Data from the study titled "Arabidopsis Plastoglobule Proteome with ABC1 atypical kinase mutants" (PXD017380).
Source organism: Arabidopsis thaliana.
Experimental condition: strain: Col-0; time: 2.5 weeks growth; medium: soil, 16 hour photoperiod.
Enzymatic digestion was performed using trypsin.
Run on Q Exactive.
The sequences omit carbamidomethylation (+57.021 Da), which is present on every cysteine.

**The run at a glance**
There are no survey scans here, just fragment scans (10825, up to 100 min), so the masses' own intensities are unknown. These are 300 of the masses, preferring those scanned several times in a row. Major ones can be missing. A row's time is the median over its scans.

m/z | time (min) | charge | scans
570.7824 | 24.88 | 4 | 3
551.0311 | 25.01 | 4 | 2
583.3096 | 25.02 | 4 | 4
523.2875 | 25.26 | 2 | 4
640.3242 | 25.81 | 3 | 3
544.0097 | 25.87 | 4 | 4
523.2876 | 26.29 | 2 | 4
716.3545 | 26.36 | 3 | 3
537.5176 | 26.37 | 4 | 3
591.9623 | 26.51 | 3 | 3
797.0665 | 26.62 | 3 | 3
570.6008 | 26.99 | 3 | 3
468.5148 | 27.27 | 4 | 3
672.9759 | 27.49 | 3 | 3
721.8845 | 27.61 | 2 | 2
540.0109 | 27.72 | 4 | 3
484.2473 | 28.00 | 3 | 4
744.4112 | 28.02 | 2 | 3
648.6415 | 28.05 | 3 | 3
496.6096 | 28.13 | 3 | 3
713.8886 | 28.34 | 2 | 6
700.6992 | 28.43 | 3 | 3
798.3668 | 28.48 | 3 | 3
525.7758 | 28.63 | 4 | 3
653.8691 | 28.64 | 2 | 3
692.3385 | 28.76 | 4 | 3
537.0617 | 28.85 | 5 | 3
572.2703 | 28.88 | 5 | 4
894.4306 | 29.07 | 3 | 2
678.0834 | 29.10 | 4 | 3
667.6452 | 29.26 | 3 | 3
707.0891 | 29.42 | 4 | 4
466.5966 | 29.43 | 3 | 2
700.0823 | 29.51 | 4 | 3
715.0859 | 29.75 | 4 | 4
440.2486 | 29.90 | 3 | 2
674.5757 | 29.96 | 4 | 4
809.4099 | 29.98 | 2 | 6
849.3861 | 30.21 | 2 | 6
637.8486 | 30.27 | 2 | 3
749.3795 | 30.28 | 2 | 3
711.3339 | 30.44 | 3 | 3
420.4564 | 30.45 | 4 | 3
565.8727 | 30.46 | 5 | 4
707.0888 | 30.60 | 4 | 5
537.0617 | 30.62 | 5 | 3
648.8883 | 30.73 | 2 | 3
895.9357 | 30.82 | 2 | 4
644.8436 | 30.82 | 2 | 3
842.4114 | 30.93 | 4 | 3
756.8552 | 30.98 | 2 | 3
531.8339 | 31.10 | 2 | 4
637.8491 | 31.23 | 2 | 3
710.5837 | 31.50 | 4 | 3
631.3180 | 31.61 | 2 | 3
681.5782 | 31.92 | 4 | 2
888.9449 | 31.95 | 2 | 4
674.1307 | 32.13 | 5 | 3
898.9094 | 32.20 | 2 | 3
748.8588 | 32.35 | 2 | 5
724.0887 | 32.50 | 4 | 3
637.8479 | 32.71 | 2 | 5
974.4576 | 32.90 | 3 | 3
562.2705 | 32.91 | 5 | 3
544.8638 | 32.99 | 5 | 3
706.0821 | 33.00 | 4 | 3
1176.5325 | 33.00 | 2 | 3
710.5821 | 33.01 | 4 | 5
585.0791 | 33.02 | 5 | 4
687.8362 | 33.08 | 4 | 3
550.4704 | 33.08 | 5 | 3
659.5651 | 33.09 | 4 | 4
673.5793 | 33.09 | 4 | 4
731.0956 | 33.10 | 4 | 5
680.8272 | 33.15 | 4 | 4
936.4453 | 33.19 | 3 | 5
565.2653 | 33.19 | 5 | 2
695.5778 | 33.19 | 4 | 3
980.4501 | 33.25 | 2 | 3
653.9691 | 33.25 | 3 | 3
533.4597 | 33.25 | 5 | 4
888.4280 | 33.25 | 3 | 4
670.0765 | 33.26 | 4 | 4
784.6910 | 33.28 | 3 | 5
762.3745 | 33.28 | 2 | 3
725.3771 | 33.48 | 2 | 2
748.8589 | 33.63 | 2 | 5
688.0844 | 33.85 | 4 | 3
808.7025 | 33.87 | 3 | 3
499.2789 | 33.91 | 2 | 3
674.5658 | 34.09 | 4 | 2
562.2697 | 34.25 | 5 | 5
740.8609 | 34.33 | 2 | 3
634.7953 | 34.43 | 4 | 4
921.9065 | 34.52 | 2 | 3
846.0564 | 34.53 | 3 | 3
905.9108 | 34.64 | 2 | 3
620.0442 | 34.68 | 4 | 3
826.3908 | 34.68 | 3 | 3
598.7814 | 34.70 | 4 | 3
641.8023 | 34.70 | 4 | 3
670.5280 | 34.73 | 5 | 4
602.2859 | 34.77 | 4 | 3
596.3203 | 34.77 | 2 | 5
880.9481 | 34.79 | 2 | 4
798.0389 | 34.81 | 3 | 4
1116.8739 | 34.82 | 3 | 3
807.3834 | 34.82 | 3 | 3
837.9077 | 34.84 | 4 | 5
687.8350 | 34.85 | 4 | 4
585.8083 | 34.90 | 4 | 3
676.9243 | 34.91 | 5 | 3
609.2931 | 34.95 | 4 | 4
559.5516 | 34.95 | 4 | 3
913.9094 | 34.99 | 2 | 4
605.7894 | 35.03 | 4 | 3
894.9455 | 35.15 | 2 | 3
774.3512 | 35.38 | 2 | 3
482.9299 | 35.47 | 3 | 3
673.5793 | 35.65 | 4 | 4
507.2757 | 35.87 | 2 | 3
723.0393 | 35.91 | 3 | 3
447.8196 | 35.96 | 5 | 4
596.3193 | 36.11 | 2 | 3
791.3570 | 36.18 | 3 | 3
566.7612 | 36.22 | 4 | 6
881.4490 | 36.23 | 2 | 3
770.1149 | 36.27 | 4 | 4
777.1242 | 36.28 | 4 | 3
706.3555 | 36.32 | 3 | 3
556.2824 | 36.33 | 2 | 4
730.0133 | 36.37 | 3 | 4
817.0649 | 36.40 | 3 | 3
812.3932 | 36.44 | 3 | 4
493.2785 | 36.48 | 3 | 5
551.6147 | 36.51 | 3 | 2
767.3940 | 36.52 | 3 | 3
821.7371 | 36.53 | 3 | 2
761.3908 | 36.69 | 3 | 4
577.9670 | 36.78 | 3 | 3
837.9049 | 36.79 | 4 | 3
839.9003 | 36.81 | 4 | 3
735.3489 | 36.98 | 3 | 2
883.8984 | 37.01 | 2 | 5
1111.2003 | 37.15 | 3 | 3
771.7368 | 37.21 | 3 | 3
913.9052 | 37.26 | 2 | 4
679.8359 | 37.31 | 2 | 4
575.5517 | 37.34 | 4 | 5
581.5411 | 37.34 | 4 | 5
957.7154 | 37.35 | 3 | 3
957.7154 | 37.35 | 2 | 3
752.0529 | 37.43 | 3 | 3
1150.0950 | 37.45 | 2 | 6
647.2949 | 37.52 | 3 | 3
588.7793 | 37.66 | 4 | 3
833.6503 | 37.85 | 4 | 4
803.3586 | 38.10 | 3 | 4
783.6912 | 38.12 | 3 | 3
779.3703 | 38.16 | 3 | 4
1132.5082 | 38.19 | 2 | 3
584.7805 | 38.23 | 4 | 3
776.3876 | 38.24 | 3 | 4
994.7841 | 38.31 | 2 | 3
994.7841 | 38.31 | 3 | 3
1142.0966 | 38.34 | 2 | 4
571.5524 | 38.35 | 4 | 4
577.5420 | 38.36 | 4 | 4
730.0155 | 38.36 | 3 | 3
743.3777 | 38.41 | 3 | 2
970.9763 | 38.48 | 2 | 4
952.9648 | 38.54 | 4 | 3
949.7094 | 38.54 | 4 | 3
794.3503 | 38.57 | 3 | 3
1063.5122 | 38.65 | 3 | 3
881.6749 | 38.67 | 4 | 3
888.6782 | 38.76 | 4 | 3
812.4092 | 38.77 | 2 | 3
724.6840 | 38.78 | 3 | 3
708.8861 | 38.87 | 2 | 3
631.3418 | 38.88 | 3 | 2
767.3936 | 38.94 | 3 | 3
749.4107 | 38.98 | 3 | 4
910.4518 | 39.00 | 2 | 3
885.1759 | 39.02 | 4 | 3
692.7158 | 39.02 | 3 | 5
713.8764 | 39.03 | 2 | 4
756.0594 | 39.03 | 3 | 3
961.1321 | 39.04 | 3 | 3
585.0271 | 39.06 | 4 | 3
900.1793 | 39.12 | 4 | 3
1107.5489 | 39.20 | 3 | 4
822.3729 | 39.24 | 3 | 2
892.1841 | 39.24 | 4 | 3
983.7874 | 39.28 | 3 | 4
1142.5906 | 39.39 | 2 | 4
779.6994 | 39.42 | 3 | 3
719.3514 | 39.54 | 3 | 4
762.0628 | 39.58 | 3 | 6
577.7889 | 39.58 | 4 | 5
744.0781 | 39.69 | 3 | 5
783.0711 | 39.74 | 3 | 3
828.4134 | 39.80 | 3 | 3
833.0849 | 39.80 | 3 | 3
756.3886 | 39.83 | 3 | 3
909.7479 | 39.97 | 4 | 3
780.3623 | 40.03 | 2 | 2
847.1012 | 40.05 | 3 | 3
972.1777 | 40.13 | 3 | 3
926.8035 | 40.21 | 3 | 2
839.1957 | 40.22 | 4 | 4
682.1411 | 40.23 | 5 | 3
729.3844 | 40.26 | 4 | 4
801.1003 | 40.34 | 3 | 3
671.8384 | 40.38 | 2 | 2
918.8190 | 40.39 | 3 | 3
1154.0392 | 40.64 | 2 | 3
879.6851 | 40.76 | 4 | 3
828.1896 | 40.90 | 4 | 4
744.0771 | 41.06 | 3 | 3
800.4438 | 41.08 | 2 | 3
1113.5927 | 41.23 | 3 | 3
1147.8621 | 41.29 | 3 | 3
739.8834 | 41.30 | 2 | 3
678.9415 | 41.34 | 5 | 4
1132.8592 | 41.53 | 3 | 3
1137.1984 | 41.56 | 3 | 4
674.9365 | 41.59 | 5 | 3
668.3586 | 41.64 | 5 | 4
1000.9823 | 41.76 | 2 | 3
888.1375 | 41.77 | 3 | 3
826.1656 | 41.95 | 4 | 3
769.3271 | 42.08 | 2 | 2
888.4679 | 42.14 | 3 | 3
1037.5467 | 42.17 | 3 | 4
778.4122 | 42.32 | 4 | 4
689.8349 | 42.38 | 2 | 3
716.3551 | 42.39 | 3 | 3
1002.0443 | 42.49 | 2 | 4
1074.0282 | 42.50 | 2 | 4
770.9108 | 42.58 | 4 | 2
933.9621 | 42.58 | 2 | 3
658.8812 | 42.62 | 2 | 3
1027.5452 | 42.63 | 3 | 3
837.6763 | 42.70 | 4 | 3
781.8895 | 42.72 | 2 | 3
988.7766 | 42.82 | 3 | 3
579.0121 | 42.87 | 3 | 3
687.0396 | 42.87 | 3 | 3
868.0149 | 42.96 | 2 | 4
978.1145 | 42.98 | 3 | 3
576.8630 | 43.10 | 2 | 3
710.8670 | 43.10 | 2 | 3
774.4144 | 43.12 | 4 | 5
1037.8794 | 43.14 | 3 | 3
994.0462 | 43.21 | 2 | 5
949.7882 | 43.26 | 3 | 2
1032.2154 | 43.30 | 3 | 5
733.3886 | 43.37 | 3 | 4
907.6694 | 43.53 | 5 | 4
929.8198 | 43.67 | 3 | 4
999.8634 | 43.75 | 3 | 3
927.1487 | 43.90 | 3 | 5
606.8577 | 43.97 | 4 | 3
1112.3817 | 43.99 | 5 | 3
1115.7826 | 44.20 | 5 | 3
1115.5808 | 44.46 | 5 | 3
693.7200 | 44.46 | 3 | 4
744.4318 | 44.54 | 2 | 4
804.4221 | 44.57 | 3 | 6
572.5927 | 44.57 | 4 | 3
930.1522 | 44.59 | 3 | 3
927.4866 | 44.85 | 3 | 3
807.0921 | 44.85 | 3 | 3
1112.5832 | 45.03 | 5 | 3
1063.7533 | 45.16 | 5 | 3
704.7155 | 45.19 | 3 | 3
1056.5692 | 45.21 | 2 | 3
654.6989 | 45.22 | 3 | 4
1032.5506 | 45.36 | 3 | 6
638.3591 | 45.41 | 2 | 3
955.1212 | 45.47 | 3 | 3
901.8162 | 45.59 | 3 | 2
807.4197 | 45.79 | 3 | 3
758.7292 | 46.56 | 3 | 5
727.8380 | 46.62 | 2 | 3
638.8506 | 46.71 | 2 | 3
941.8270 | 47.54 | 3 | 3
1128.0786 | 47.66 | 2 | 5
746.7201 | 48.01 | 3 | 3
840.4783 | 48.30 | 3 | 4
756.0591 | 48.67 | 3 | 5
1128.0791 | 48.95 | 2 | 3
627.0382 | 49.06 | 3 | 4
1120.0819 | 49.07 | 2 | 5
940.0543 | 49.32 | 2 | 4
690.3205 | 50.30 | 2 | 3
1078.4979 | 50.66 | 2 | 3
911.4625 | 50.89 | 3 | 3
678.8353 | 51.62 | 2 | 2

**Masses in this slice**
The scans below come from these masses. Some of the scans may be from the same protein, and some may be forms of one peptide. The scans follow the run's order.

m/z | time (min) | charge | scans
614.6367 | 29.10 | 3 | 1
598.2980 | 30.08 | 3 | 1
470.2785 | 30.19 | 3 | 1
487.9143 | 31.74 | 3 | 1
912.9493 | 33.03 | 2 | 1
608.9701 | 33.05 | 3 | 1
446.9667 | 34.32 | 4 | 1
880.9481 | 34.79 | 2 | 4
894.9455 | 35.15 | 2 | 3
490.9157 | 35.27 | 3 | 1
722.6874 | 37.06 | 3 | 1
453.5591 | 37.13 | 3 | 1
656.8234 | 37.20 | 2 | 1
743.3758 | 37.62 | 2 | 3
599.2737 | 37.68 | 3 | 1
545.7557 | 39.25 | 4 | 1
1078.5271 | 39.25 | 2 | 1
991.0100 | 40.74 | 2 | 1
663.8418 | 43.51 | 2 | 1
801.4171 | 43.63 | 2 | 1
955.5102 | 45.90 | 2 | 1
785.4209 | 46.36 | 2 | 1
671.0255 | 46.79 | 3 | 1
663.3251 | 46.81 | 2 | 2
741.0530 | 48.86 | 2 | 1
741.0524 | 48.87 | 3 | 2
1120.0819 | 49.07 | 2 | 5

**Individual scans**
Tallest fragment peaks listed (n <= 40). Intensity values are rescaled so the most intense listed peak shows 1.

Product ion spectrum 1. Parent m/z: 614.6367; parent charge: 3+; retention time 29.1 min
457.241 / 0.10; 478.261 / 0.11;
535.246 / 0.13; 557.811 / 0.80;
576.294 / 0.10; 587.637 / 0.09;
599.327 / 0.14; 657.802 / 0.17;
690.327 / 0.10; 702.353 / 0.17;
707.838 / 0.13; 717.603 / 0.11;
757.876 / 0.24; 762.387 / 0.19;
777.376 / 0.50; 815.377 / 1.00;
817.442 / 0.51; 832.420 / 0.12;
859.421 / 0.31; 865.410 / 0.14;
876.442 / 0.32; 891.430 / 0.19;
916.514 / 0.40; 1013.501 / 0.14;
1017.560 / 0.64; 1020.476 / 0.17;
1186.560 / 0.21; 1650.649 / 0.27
Peak identities:
535.246: y5
657.802: y12^2
777.376: y7
815.377: y15^2
859.421: y8-NH3
876.442: y8
1013.501: y9
Top hit: IVDTVEGDHVLETDSGR - strong
Protein: DDB1- and CUL4-associated factor homolog 1 (DCAF1, Q9M086)

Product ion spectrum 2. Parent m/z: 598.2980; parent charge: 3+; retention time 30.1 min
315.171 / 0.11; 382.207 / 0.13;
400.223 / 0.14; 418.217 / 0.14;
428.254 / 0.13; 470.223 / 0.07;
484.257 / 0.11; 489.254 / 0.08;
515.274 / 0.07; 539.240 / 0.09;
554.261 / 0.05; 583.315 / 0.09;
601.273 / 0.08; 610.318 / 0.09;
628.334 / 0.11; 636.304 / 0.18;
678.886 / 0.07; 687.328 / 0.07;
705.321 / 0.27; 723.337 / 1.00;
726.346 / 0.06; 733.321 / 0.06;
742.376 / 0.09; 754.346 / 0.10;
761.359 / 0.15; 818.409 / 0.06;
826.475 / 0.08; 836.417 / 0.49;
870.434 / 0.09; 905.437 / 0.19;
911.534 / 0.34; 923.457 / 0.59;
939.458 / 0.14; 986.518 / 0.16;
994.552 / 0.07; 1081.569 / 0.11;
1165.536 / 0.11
Peak identities:
315.171: b4
418.217: y3-H2O
428.254: b5
489.254: y4-H2O
610.318: b7-H2O
628.334: b7
636.304: y5
705.321: y6-H2O
723.337: y6
742.376: b8
818.409: y7-H2O
836.417: y7
870.434: b9
905.437: y8-H2O
923.457: y8
939.458: b10-H2O
1165.536: y10
Top hit: VSAGLAENQSLSEAW(ox)SK - moderate
Protein: a variant or close relative of Photosystem II CP47 reaction center protein (psbB, P56777), if the peptide is right

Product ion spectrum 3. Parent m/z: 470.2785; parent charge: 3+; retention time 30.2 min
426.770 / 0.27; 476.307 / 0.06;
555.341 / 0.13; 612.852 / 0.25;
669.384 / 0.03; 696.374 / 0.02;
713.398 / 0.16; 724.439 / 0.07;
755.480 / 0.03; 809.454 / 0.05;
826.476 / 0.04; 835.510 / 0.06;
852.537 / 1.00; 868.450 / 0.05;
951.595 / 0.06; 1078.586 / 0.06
Peak identities:
426.770: y7^2
476.307: y8^2
555.341: y10^2
612.852: y11^2
669.384: y12^2
755.480: y6
835.510: y7-NH3
852.537: y7
951.595: y8
Top hit: ALDSAVPLREPLK - very strong
Protein: Heterodimeric geranylgeranyl pyrophosphate synthase large subunit 1, chloroplastic (GGPPS1, P34802)

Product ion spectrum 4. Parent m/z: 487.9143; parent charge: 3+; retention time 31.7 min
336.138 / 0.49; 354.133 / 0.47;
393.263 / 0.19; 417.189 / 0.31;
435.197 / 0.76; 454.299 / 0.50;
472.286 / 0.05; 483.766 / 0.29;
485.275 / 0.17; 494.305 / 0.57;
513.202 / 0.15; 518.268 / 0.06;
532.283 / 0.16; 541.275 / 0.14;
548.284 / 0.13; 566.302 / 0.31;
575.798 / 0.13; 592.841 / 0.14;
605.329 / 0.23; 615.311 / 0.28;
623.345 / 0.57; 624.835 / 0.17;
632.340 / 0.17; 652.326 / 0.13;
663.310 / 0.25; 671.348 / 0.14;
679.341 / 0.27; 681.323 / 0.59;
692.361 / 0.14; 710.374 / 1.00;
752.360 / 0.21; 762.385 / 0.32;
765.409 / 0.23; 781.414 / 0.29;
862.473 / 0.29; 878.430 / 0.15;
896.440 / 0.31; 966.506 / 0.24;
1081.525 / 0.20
Peak identities:
336.138: b3-H2O
435.197: b4-H2O
494.305: y4
548.284: b5-H2O
566.302: b5
605.329: y5-H2O
623.345: y5
663.310: b6-H2O
681.323: b6
692.361: y6-H2O
710.374: y6
752.360: b7
781.414: y7
878.430: y8-H2O
896.440: y8
Top hit: EHSVIDASETVFK - strong
Protein: Clustered mitochondria protein homolog (AT9943_LOCUS13402, A0A7G2EQQ3)

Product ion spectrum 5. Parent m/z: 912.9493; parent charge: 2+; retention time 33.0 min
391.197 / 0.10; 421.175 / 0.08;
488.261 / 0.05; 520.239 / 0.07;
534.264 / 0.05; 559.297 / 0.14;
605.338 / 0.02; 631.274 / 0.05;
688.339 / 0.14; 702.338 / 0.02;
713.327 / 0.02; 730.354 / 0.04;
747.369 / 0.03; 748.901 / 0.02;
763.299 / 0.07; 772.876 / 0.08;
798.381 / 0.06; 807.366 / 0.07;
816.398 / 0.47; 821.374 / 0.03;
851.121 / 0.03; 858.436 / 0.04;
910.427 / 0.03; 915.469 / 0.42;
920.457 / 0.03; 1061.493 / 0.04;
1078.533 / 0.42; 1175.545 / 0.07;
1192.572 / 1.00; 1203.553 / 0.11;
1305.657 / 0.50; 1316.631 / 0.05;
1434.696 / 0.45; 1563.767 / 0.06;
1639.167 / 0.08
Peak identities:
391.197: b3
421.175: YQE internal
488.261: y4
520.239: b4
559.297: y5
688.339: y6
730.354: b6-NH3
747.369: b6
772.876: y13-H2O^2
798.381: y7-H2O
816.398: y7
910.427: b7
915.469: y8
1061.493: y9-NH3
1078.533: y9
1175.545: y10-NH3
1192.572: y10
1305.657: y11
1434.696: y12
Top hit: VYQELNYVQEAQNAR - very strong
Protein: Protein ACTIVITY OF BC1 COMPLEX KINASE 3, chloroplastic (ABC1K3, Q9MA15)

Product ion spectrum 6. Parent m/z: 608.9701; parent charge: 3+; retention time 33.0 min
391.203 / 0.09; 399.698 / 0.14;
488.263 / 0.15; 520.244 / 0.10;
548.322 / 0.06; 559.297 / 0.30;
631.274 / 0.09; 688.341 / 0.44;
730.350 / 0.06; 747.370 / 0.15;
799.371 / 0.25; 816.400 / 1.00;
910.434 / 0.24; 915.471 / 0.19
The same neutral mass as scan 5, in a different charge state and at about the same time. Recurring here: that scan's b4, b6, b7, y4, y5, y6, y7 and y8.
Peak identities:
391.203: b3
399.698: y7-H2O^2
488.263: y4
520.244: b4
559.297: y5
688.341: y6
730.350: b6-NH3
747.370: b6
799.371: y7-NH3
816.400: y7
910.434: b7
915.471: y8
Top hit: VYQELNYVQEAQNAR - very strong
Protein: Protein ACTIVITY OF BC1 COMPLEX KINASE 3, chloroplastic (ABC1K3, Q9MA15)

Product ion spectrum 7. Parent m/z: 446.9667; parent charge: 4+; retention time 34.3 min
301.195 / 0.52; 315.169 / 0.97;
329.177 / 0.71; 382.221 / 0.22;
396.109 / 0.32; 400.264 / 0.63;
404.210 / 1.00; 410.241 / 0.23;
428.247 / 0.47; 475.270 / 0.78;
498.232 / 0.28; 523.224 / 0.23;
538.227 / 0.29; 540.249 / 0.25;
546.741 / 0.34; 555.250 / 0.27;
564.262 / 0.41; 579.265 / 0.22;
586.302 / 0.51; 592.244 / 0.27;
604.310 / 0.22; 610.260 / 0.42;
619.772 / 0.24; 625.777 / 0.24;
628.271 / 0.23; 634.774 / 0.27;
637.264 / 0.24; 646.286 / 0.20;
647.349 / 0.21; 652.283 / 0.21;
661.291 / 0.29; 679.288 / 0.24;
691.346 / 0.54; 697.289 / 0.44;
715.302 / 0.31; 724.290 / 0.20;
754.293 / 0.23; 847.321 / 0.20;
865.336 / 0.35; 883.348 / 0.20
Peak identities:
315.169: b4
396.109: E(al)NQ internal
410.241: b5-H2O
428.247: b5
475.270: y4
586.302: y5-H2O
604.310: y5
634.774: y11-H2O^2
652.283: b7
679.288: y12^2
691.346: y6
Top hit: VSAGLAENQSLSEAWAK plus an aluminium ion in place of three protons (+23.958 Da), site not determined - weak
Protein: Photosystem II CP47 reaction center protein (psbB, P56777), if the peptide is right

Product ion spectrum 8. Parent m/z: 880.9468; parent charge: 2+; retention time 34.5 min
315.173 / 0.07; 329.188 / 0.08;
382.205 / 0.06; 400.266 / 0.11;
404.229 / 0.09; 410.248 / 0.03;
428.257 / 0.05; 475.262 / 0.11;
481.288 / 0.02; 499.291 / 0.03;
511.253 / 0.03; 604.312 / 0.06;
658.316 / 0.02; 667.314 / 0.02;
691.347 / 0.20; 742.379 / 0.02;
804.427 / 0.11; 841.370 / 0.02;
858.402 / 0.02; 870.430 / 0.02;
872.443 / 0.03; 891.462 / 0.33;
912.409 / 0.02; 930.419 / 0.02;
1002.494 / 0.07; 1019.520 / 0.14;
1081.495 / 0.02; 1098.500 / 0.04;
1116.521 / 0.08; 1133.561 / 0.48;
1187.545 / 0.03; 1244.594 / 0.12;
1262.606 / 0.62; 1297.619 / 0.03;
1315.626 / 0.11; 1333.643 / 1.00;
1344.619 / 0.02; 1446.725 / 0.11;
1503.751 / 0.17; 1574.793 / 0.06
Peak identities:
404.229: y3
410.248: b5-H2O
428.257: b5
475.262: y4
499.291: b6
604.312: y5
658.316: y12-H2O^2
667.314: y12^2
691.347: y6
742.379: b8
804.427: y7
870.430: b9
872.443: p-NH3^2
891.462: y8
1002.494: y9-NH3
1019.520: y9
1116.521: y10-NH3
1133.561: y10
1244.594: y11-H2O
1262.606: y11
1315.626: y12-H2O
1333.643: y12
1446.725: y13
1503.751: y14
1574.793: y15
Top hit: VSAGLAENQSLSEAWAK - very strong
Protein: Photosystem II CP47 reaction center protein (psbB, P56777)

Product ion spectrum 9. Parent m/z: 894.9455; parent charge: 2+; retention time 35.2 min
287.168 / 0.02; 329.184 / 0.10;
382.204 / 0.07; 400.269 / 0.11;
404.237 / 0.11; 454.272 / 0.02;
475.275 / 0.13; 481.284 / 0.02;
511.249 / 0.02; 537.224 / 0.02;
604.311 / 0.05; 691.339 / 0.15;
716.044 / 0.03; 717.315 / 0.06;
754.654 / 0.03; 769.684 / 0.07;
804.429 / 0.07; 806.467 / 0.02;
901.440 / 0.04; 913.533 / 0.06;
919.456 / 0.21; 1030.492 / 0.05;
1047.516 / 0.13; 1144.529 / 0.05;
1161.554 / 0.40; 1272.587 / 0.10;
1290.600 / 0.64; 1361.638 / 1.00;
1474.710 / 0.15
Relative to scan 8, this peptide measures about 28.00 Da heavier. Recurring here: scan 8's y5, y6 and y7. Shifted by that mass: scan 8's y8 to 919.456, y9 to 1047.516, y10 to 1161.554, y11 to 1290.600, y12 to 1361.638.
Peak identities:
329.184: SAGL internal
481.284: b6-H2O
604.311: y5
691.339: y6
804.429: y7
901.440: y8-H2O
919.456: y8
1030.492: y9-NH3
1047.516: y9
1144.529: y10-NH3
1161.554: y10
1272.587: y11-H2O
1290.600: y11
1361.638: y12
1474.710: y13
Top hit: VSAGLAENQS(fo)LSEAWAK - strong
Protein: Photosystem II CP47 reaction center protein (psbB, P56777)

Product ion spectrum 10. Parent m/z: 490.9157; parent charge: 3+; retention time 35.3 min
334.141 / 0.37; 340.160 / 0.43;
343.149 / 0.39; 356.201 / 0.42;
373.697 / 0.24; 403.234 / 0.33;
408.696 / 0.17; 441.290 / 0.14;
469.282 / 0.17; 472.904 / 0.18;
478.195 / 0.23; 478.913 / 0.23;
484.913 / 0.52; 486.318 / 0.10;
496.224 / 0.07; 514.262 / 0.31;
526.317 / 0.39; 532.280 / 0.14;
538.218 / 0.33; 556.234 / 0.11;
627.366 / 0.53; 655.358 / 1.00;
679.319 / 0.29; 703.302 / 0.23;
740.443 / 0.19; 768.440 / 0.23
Peak identities:
343.149: y5-H2O^2
356.201: b3
403.234: y3
408.696: y6^2
469.282: b4
484.913: p-H2O^3
526.317: b5
538.218: y4-H2O
556.234: y4
655.358: b6
703.302: y5
740.443: a7
768.440: b7
Top hit: RAQLGEIFELDR plus an aluminium ion in place of three protons (+23.958 Da), site not determined - strong
Protein: Photosystem II CP47 reaction center protein (psbB, P56777)

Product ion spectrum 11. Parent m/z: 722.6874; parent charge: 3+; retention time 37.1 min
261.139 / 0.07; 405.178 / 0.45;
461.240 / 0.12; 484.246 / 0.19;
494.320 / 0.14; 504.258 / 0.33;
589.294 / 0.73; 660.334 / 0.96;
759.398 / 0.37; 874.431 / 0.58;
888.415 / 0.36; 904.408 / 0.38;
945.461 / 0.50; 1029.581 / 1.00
Peak identities:
405.178: b3
461.240: y4
484.246: PETGV internal
589.294: y6
660.334: y7
759.398: y8
874.431: y9
888.415: b8
945.461: y10
Top hit: FQEVPETGVSFADVAGADQAK - strong
Protein: ATP-dependent zinc metalloprotease FTSH 1, chloroplastic (FTSH1, Q39102)

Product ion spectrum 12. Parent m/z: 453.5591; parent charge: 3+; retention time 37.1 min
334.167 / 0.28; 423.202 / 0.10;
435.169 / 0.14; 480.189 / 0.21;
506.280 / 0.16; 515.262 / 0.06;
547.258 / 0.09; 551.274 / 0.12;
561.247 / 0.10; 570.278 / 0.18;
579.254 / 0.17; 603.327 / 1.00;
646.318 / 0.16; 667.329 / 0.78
Peak identities:
334.167: y5^2
423.202: y3
480.189: b4
515.262: b5-CH4SO
561.247: b5-H2O
570.278: y4
579.254: b5
603.327: y5-CH4SO
667.329: y5
Top hit: QGM(ox)FVIPFM(ox)TR - very strong
Protein: Photosystem II CP47 reaction center protein (psbB, P56777)

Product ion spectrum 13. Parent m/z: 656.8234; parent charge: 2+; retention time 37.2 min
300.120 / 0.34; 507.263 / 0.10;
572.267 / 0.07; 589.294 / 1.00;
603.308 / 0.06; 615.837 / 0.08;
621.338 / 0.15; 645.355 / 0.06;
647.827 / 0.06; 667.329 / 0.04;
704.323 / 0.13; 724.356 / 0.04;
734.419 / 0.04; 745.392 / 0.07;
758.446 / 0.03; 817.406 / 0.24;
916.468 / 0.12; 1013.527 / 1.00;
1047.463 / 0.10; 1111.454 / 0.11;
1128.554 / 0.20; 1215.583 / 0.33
Peak identities:
300.120: b3
507.263: y8^2
572.267: y4-NH3
589.294: y4
704.323: y5
724.356: b7
817.406: y6
916.468: y7
1013.527: y8
1128.554: y9
1215.583: y10
Top hit: PSDPVLDPMWR - very strong
Protein: Photosystem II CP47 reaction center protein (psbB, P56777)

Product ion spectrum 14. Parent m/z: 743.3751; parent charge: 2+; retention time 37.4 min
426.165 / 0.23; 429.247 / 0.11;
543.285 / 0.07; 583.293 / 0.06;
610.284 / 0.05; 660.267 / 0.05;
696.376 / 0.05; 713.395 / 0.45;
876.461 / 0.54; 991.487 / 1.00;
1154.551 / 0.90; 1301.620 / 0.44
Peak identities:
426.165: FYD internal
429.247: y4
543.285: y5
610.284: b5
696.376: y7-NH3
713.395: y7
876.461: y8
991.487: y9
1154.551: y10
1301.620: y11
Top hit: LAFYDYIGNNPAK - very strong
Protein: Photosystem II CP47 reaction center protein (psbB, P56777)

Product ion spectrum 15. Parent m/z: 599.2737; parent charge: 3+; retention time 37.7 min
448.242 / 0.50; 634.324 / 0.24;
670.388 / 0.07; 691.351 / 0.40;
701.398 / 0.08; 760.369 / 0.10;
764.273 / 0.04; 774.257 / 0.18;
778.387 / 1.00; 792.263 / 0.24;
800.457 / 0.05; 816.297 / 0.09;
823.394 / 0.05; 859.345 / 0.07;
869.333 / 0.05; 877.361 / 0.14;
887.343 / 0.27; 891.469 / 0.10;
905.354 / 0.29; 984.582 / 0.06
Peak identities:
760.369: y6-H2O
778.387: y6
887.343: b8-H2O
891.469: y7
905.354: b8
Top hit: DATGWDQMLDM(ox)VELR - weak
Protein: hypothetical protein (AT9943_LOCUS7898, A0A7G2EBP6), if the peptide is right

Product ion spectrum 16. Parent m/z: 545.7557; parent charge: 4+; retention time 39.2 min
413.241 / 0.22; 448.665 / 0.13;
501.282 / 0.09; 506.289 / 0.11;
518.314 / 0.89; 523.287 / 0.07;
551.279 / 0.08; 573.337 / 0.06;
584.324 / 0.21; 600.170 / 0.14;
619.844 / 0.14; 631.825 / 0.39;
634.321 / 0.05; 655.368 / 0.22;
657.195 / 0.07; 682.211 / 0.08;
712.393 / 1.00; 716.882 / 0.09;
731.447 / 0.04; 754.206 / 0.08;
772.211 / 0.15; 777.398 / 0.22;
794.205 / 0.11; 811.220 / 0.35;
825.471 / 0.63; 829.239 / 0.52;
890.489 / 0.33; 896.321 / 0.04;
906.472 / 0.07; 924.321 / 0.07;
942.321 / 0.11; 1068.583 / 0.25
Peak identities:
413.241: y7^2
501.282: y4-NH3
506.289: y8^2
518.314: y4
584.324: y10^2
600.170: b6
619.844: y11^2
655.368: y5
657.195: b7
712.393: y6
754.206: b8-H2O
772.211: b8
811.220: b9-H2O
825.471: y7
829.239: b9
924.321: b10-H2O
942.321: b10
1068.583: y9
Top hit: AGSMDNGDGIAVGWLGHPVFR, carrying an aluminium ion in place of three protons (+23.958 Da) at an undetermined site - strong
Protein: Photosystem II CP47 reaction center protein (psbB, P56777)

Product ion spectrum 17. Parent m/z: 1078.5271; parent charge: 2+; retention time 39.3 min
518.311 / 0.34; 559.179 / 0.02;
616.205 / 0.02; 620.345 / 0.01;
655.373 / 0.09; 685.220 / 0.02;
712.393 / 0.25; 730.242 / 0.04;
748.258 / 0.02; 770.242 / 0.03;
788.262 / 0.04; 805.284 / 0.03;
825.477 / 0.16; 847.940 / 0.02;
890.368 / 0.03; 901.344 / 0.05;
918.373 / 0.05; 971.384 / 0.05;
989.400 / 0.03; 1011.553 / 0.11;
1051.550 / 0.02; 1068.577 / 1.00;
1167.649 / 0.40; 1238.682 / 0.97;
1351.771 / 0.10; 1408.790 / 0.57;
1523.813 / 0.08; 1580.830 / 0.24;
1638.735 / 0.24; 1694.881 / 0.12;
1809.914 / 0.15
Relative to scan 16, the neutral mass is about 23.95 Da lighter. Shared peaks include that scan's y4, y5, y6, y7 and y9. Moved by the same mass: that scan's b8 to 748.258, b9 to 805.284, b10 to 918.373.
Peak identities:
518.311: y4
559.179: b6-NH3
616.205: b7-NH3
655.373: y5
712.393: y6
730.242: b8-H2O
748.258: b8
788.262: b9-NH3
805.284: b9
825.477: y7
847.940: y16^2
890.368: a10
901.344: b10-NH3
918.373: b10
971.384: b11-H2O
989.400: b11
1011.553: y8
1051.550: y9-NH3
1068.577: y9
1167.649: y10
1238.682: y11
1351.771: y12
1408.790: y13
1523.813: y14
1580.830: y15
1638.735: b17
1694.881: y16
1809.914: y17
Top hit: AGSMDNGDGIAVGWLGHPVFR - very strong
Protein: Photosystem II CP47 reaction center protein (psbB, P56777)

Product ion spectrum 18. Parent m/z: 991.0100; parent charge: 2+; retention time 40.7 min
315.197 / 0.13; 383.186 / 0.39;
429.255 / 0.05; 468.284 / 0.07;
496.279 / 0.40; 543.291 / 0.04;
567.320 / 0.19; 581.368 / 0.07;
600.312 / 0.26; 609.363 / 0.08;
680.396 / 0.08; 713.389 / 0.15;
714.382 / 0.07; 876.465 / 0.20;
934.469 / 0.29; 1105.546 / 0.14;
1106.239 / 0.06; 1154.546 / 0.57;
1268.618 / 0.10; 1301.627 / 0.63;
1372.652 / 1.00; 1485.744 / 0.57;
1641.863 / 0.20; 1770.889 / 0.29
Compared with scan 14, this peptide measures about 495.27 Da heavier. The peaks in common include that scan's y5, y7, y8, y10 and y11. Moved by the same mass: scan 14's b5 to 1105.546 (b9 here).
Peak identities:
315.197: y3
468.284: a4
496.279: b4
543.291: y5
581.368: a5
600.312: y6
609.363: b5
680.396: b6
713.389: y7
714.382: PEK(fo)LAF internal
876.465: y8
934.469: y16^2
1105.546: b9
1154.546: y10
1268.618: b10
1301.627: y11
1372.652: y12
1485.744: y13
1770.889: y15
Top hit: IPEK(fo)LAFYDYIGNNPAK - strong
Protein: Photosystem II CP47 reaction center protein (psbB, P56777)

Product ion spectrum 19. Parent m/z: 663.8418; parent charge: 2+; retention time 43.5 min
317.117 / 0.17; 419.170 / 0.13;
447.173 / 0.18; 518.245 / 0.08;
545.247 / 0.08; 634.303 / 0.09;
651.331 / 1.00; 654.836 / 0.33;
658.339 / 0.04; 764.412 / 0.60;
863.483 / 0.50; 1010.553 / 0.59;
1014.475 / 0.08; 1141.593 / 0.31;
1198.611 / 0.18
Peak identities:
447.173: b4-NH3
634.303: y5-NH3
651.331: y5
654.836: p-H2O^2
658.339: b6-H2O
764.412: y6
863.483: y7
1010.553: y8
1141.593: y9
1198.611: y10
Top hit: QGMFVIPFMTR - very strong
Protein: Photosystem II CP47 reaction center protein (psbB, P56777)

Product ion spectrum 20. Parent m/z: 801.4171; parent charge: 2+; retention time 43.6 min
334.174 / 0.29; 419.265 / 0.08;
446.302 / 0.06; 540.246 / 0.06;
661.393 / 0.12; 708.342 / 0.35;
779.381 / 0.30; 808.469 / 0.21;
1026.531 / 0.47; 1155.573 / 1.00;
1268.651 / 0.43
Peak identities:
334.174: b3
446.302: y4
661.393: y6
808.469: y7
1026.531: y8
1155.573: y9
1268.651: y10
Top hit: YGLIEW(diox)FSQTVVK - strong
Protein: Dicarboxylate transporter 1, chloroplastic (DIT1, Q9LXV3)

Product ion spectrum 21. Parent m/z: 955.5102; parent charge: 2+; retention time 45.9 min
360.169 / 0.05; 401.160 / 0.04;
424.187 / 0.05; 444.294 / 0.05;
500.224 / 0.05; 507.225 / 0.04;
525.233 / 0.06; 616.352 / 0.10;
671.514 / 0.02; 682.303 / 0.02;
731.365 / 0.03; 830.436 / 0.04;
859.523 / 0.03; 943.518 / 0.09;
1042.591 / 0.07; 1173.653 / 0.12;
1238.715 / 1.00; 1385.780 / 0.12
Peak identities:
424.187: b3
444.294: y4
507.225: b4-H2O
525.233: b4
616.352: y6
731.365: y7
830.436: y8
943.518: y9
1042.591: y10
1238.715: y12
1385.780: y13
Top hit: FFETFPVVLVDGDGIVR - very strong
Protein: Photosystem II CP47 reaction center protein (psbB, P56777)

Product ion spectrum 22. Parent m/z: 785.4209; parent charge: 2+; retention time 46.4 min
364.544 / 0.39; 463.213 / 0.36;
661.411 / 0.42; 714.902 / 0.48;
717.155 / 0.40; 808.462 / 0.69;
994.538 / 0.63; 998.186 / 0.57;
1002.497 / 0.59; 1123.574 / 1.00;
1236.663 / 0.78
Compared with scan 20, the neutral mass is about 31.99 Da lighter. Recurring here: scan 20's y7. Moved by the same mass: scan 20's y8 to 994.538, y9 to 1123.574, y10 to 1236.663.
Peak identities:
808.462: y7
994.538: y8
1123.574: y9
1236.663: y10
Top hit: YGLIEWFSQTVVK - strong
Protein: Dicarboxylate transporter 1, chloroplastic (DIT1, Q9LXV3)

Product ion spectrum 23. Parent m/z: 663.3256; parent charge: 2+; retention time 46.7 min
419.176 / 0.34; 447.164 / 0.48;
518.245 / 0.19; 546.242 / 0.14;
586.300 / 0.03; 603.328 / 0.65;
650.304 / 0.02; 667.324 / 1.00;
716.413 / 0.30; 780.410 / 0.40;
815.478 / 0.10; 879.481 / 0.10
Compared with scan 12, the neutral mass is about 33.02 Da lighter. Shared peaks include scan 12's y5. Shifted by that mass: that scan's b4 to 447.164, b5 to 546.242.
Peak identities:
419.176: a4
447.164: b4
518.245: a5
546.242: b5
603.328: y5-CH4SO
650.304: y5-NH3
667.324: y5
716.413: y6-CH4SO
780.410: y6
815.478: y7-CH4SO
879.481: y7
Top hit: (pyro)-QGMFVIPFM(ox)TR - strong
Protein: Photosystem II CP47 reaction center protein (psbB, P56777)

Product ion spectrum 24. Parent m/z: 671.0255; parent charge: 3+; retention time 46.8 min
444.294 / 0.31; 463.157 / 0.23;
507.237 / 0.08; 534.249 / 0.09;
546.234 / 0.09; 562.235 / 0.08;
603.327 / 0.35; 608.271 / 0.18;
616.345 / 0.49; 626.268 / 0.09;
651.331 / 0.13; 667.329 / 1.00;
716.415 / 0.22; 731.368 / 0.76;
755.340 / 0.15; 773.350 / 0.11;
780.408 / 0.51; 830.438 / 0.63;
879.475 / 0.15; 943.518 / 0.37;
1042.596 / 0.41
Relative to scan 21, this peptide measures about 101.05 Da heavier. Shared peaks include that scan's y4, y6, y7, y8, y9 and y10.
Peak identities:
444.294: y4
608.271: b5-H2O
616.345: y6
731.368: y7
755.340: b6-H2O
773.350: b6
830.438: y8
943.518: y9
1042.596: y10
Top hit: TFFETFPVVLVDGDGIVR - strong
Protein: Photosystem II CP47 reaction center protein (psbB, P56777)

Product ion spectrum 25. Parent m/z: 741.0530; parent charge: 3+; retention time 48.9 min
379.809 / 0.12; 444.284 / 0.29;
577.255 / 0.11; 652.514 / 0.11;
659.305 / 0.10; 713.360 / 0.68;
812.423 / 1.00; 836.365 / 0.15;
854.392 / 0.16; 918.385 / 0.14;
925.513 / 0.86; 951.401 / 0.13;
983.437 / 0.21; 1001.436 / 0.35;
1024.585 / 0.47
Peak identities:
444.284: y4
713.360: y7
812.423: y8
836.365: b7-H2O
854.392: b7
925.513: y9
983.437: b8-H2O
1001.436: b8
1024.585: y10
Top hit: MPTFFETFPVVLVDGD(-h2o)GIVR - very weak; or MPTFFETFPVVLVD(-h2o)GDGIVR - very weak
Protein: Photosystem II CP47 reaction center protein (psbB, P56777), if the peptide is right

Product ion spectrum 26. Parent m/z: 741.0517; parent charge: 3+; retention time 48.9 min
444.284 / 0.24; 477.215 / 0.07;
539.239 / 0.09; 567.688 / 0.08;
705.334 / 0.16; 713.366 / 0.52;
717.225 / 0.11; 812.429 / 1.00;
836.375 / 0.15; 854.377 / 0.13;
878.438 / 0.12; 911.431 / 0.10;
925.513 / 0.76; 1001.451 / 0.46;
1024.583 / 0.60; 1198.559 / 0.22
Peak identities:
477.215: b4
713.366: y7
812.429: y8
836.375: b7-H2O
854.377: b7
925.513: y9
1001.451: b8
1024.583: y10
Top hit: MPTFFETFPVVLVD(-h2o)GDGIVR - very weak; or MPTFFETFPVVLVDGD(-h2o)GIVR - very weak
Protein: Photosystem II CP47 reaction center protein (psbB, P56777), if the peptide is right

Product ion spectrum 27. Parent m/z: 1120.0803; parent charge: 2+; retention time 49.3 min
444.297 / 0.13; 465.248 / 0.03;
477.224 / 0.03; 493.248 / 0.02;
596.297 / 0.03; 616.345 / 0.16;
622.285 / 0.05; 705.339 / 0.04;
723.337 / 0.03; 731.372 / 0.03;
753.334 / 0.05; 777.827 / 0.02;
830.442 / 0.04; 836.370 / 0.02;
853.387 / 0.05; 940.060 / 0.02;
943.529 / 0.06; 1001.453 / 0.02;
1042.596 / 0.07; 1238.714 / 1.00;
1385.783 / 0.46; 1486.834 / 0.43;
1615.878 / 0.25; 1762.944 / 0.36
Against scan 24, this peptide measures about 228.09 Da heavier. Shared peaks include that scan's y4, y6, y7, y8, y9 and y10. Moved by the same mass: scan 24's b6 to 1001.453 (b8 here).
Peak identities:
444.297: y4
477.224: b4
493.248: PTFF internal
616.345: y6
723.337: PTFFET internal
731.372: y7
753.334: b6
830.442: y8
836.370: b7-H2O
943.529: y9
1001.453: b8
1042.596: y10
1238.714: y12
1385.783: y13
1486.834: y14
1615.878: y15
1762.944: y16
Top hit: MPTFFETFPVVLVDGDGIVR - very strong
Protein: Photosystem II CP47 reaction center protein (psbB, P56777)

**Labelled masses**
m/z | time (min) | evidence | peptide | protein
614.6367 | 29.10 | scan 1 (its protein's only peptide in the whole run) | IVDTVEGDHVLETDSGR | DCAF1 (rests on one peptide)
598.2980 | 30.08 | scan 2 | VSAGLAENQSLSEAW(ox)SK (uncertain) | a variant or close relative of psbB, if the peptide is right
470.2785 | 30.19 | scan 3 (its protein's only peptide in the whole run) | ALDSAVPLREPLK | GGPPS1 (rests on one peptide)
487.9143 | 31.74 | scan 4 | EHSVIDASETVFK | Clustered mitochondria protein homolog (A0A7G2EQQ3)
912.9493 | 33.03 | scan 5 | VYQELNYVQEAQNAR | ABC1K3
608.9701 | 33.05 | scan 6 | VYQELNYVQEAQNAR | ABC1K3
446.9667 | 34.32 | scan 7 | VSAGLAENQSLSEAWAK + an aluminium ion in place of three protons (+23.958 Da) (site open) (only a guess) | psbB, if the peptide is right
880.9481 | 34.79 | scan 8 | VSAGLAENQSLSEAWAK | psbB
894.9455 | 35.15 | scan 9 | VSAGLAENQS(fo)LSEAWAK | psbB
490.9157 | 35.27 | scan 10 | RAQLGEIFELDR + an aluminium ion in place of three protons (+23.958 Da) (site open) | psbB
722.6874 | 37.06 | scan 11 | FQEVPETGVSFADVAGADQAK | FTSH1
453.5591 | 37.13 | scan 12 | QGM(ox)FVIPFM(ox)TR | psbB
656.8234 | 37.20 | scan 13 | PSDPVLDPMWR | psbB
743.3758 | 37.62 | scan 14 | LAFYDYIGNNPAK | psbB
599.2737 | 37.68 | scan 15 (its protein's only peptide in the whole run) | DATGWDQMLDM(ox)VELR (uncertain) | hypothetical protein (A0A7G2EBP6), if the peptide is right (rests on one peptide)
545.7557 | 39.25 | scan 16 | AGSMDNGDGIAVGWLGHPVFR with an aluminium ion in place of three protons (+23.958 Da); the site is not settled | psbB
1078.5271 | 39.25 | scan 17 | AGSMDNGDGIAVGWLGHPVFR | psbB
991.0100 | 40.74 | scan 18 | IPEK(fo)LAFYDYIGNNPAK | psbB
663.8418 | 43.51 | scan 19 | QGMFVIPFMTR | psbB
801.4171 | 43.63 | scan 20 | YGLIEW(diox)FSQTVVK | DIT1
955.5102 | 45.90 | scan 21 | FFETFPVVLVDGDGIVR | psbB
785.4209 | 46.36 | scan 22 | YGLIEWFSQTVVK | DIT1
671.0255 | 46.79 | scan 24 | TFFETFPVVLVDGDGIVR | psbB
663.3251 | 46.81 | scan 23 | (pyro)-QGMFVIPFM(ox)TR | psbB
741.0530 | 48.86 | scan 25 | MPTFFETFPVVLVDGD(-h2o)GIVR (only a guess) | psbB, if the peptide is right
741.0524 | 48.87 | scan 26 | MPTFFETFPVVLVD(-h2o)GDGIVR (only a guess) | psbB, if the peptide is right
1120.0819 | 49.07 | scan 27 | MPTFFETFPVVLVDGDGIVR | psbB

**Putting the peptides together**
- Scans 8, 9, 10, 12, 13, 14, 16, 17, 18, 19, 21, 23, 24 and 27: 10 peptides of Photosystem II CP47 reaction center protein (psbB, P56777). These scans cover residues 47-68, 288-321, 327-347, 359-378 and 423-434 of its 508 residues. Scans 2, 7, 25 and 26 may belong here too.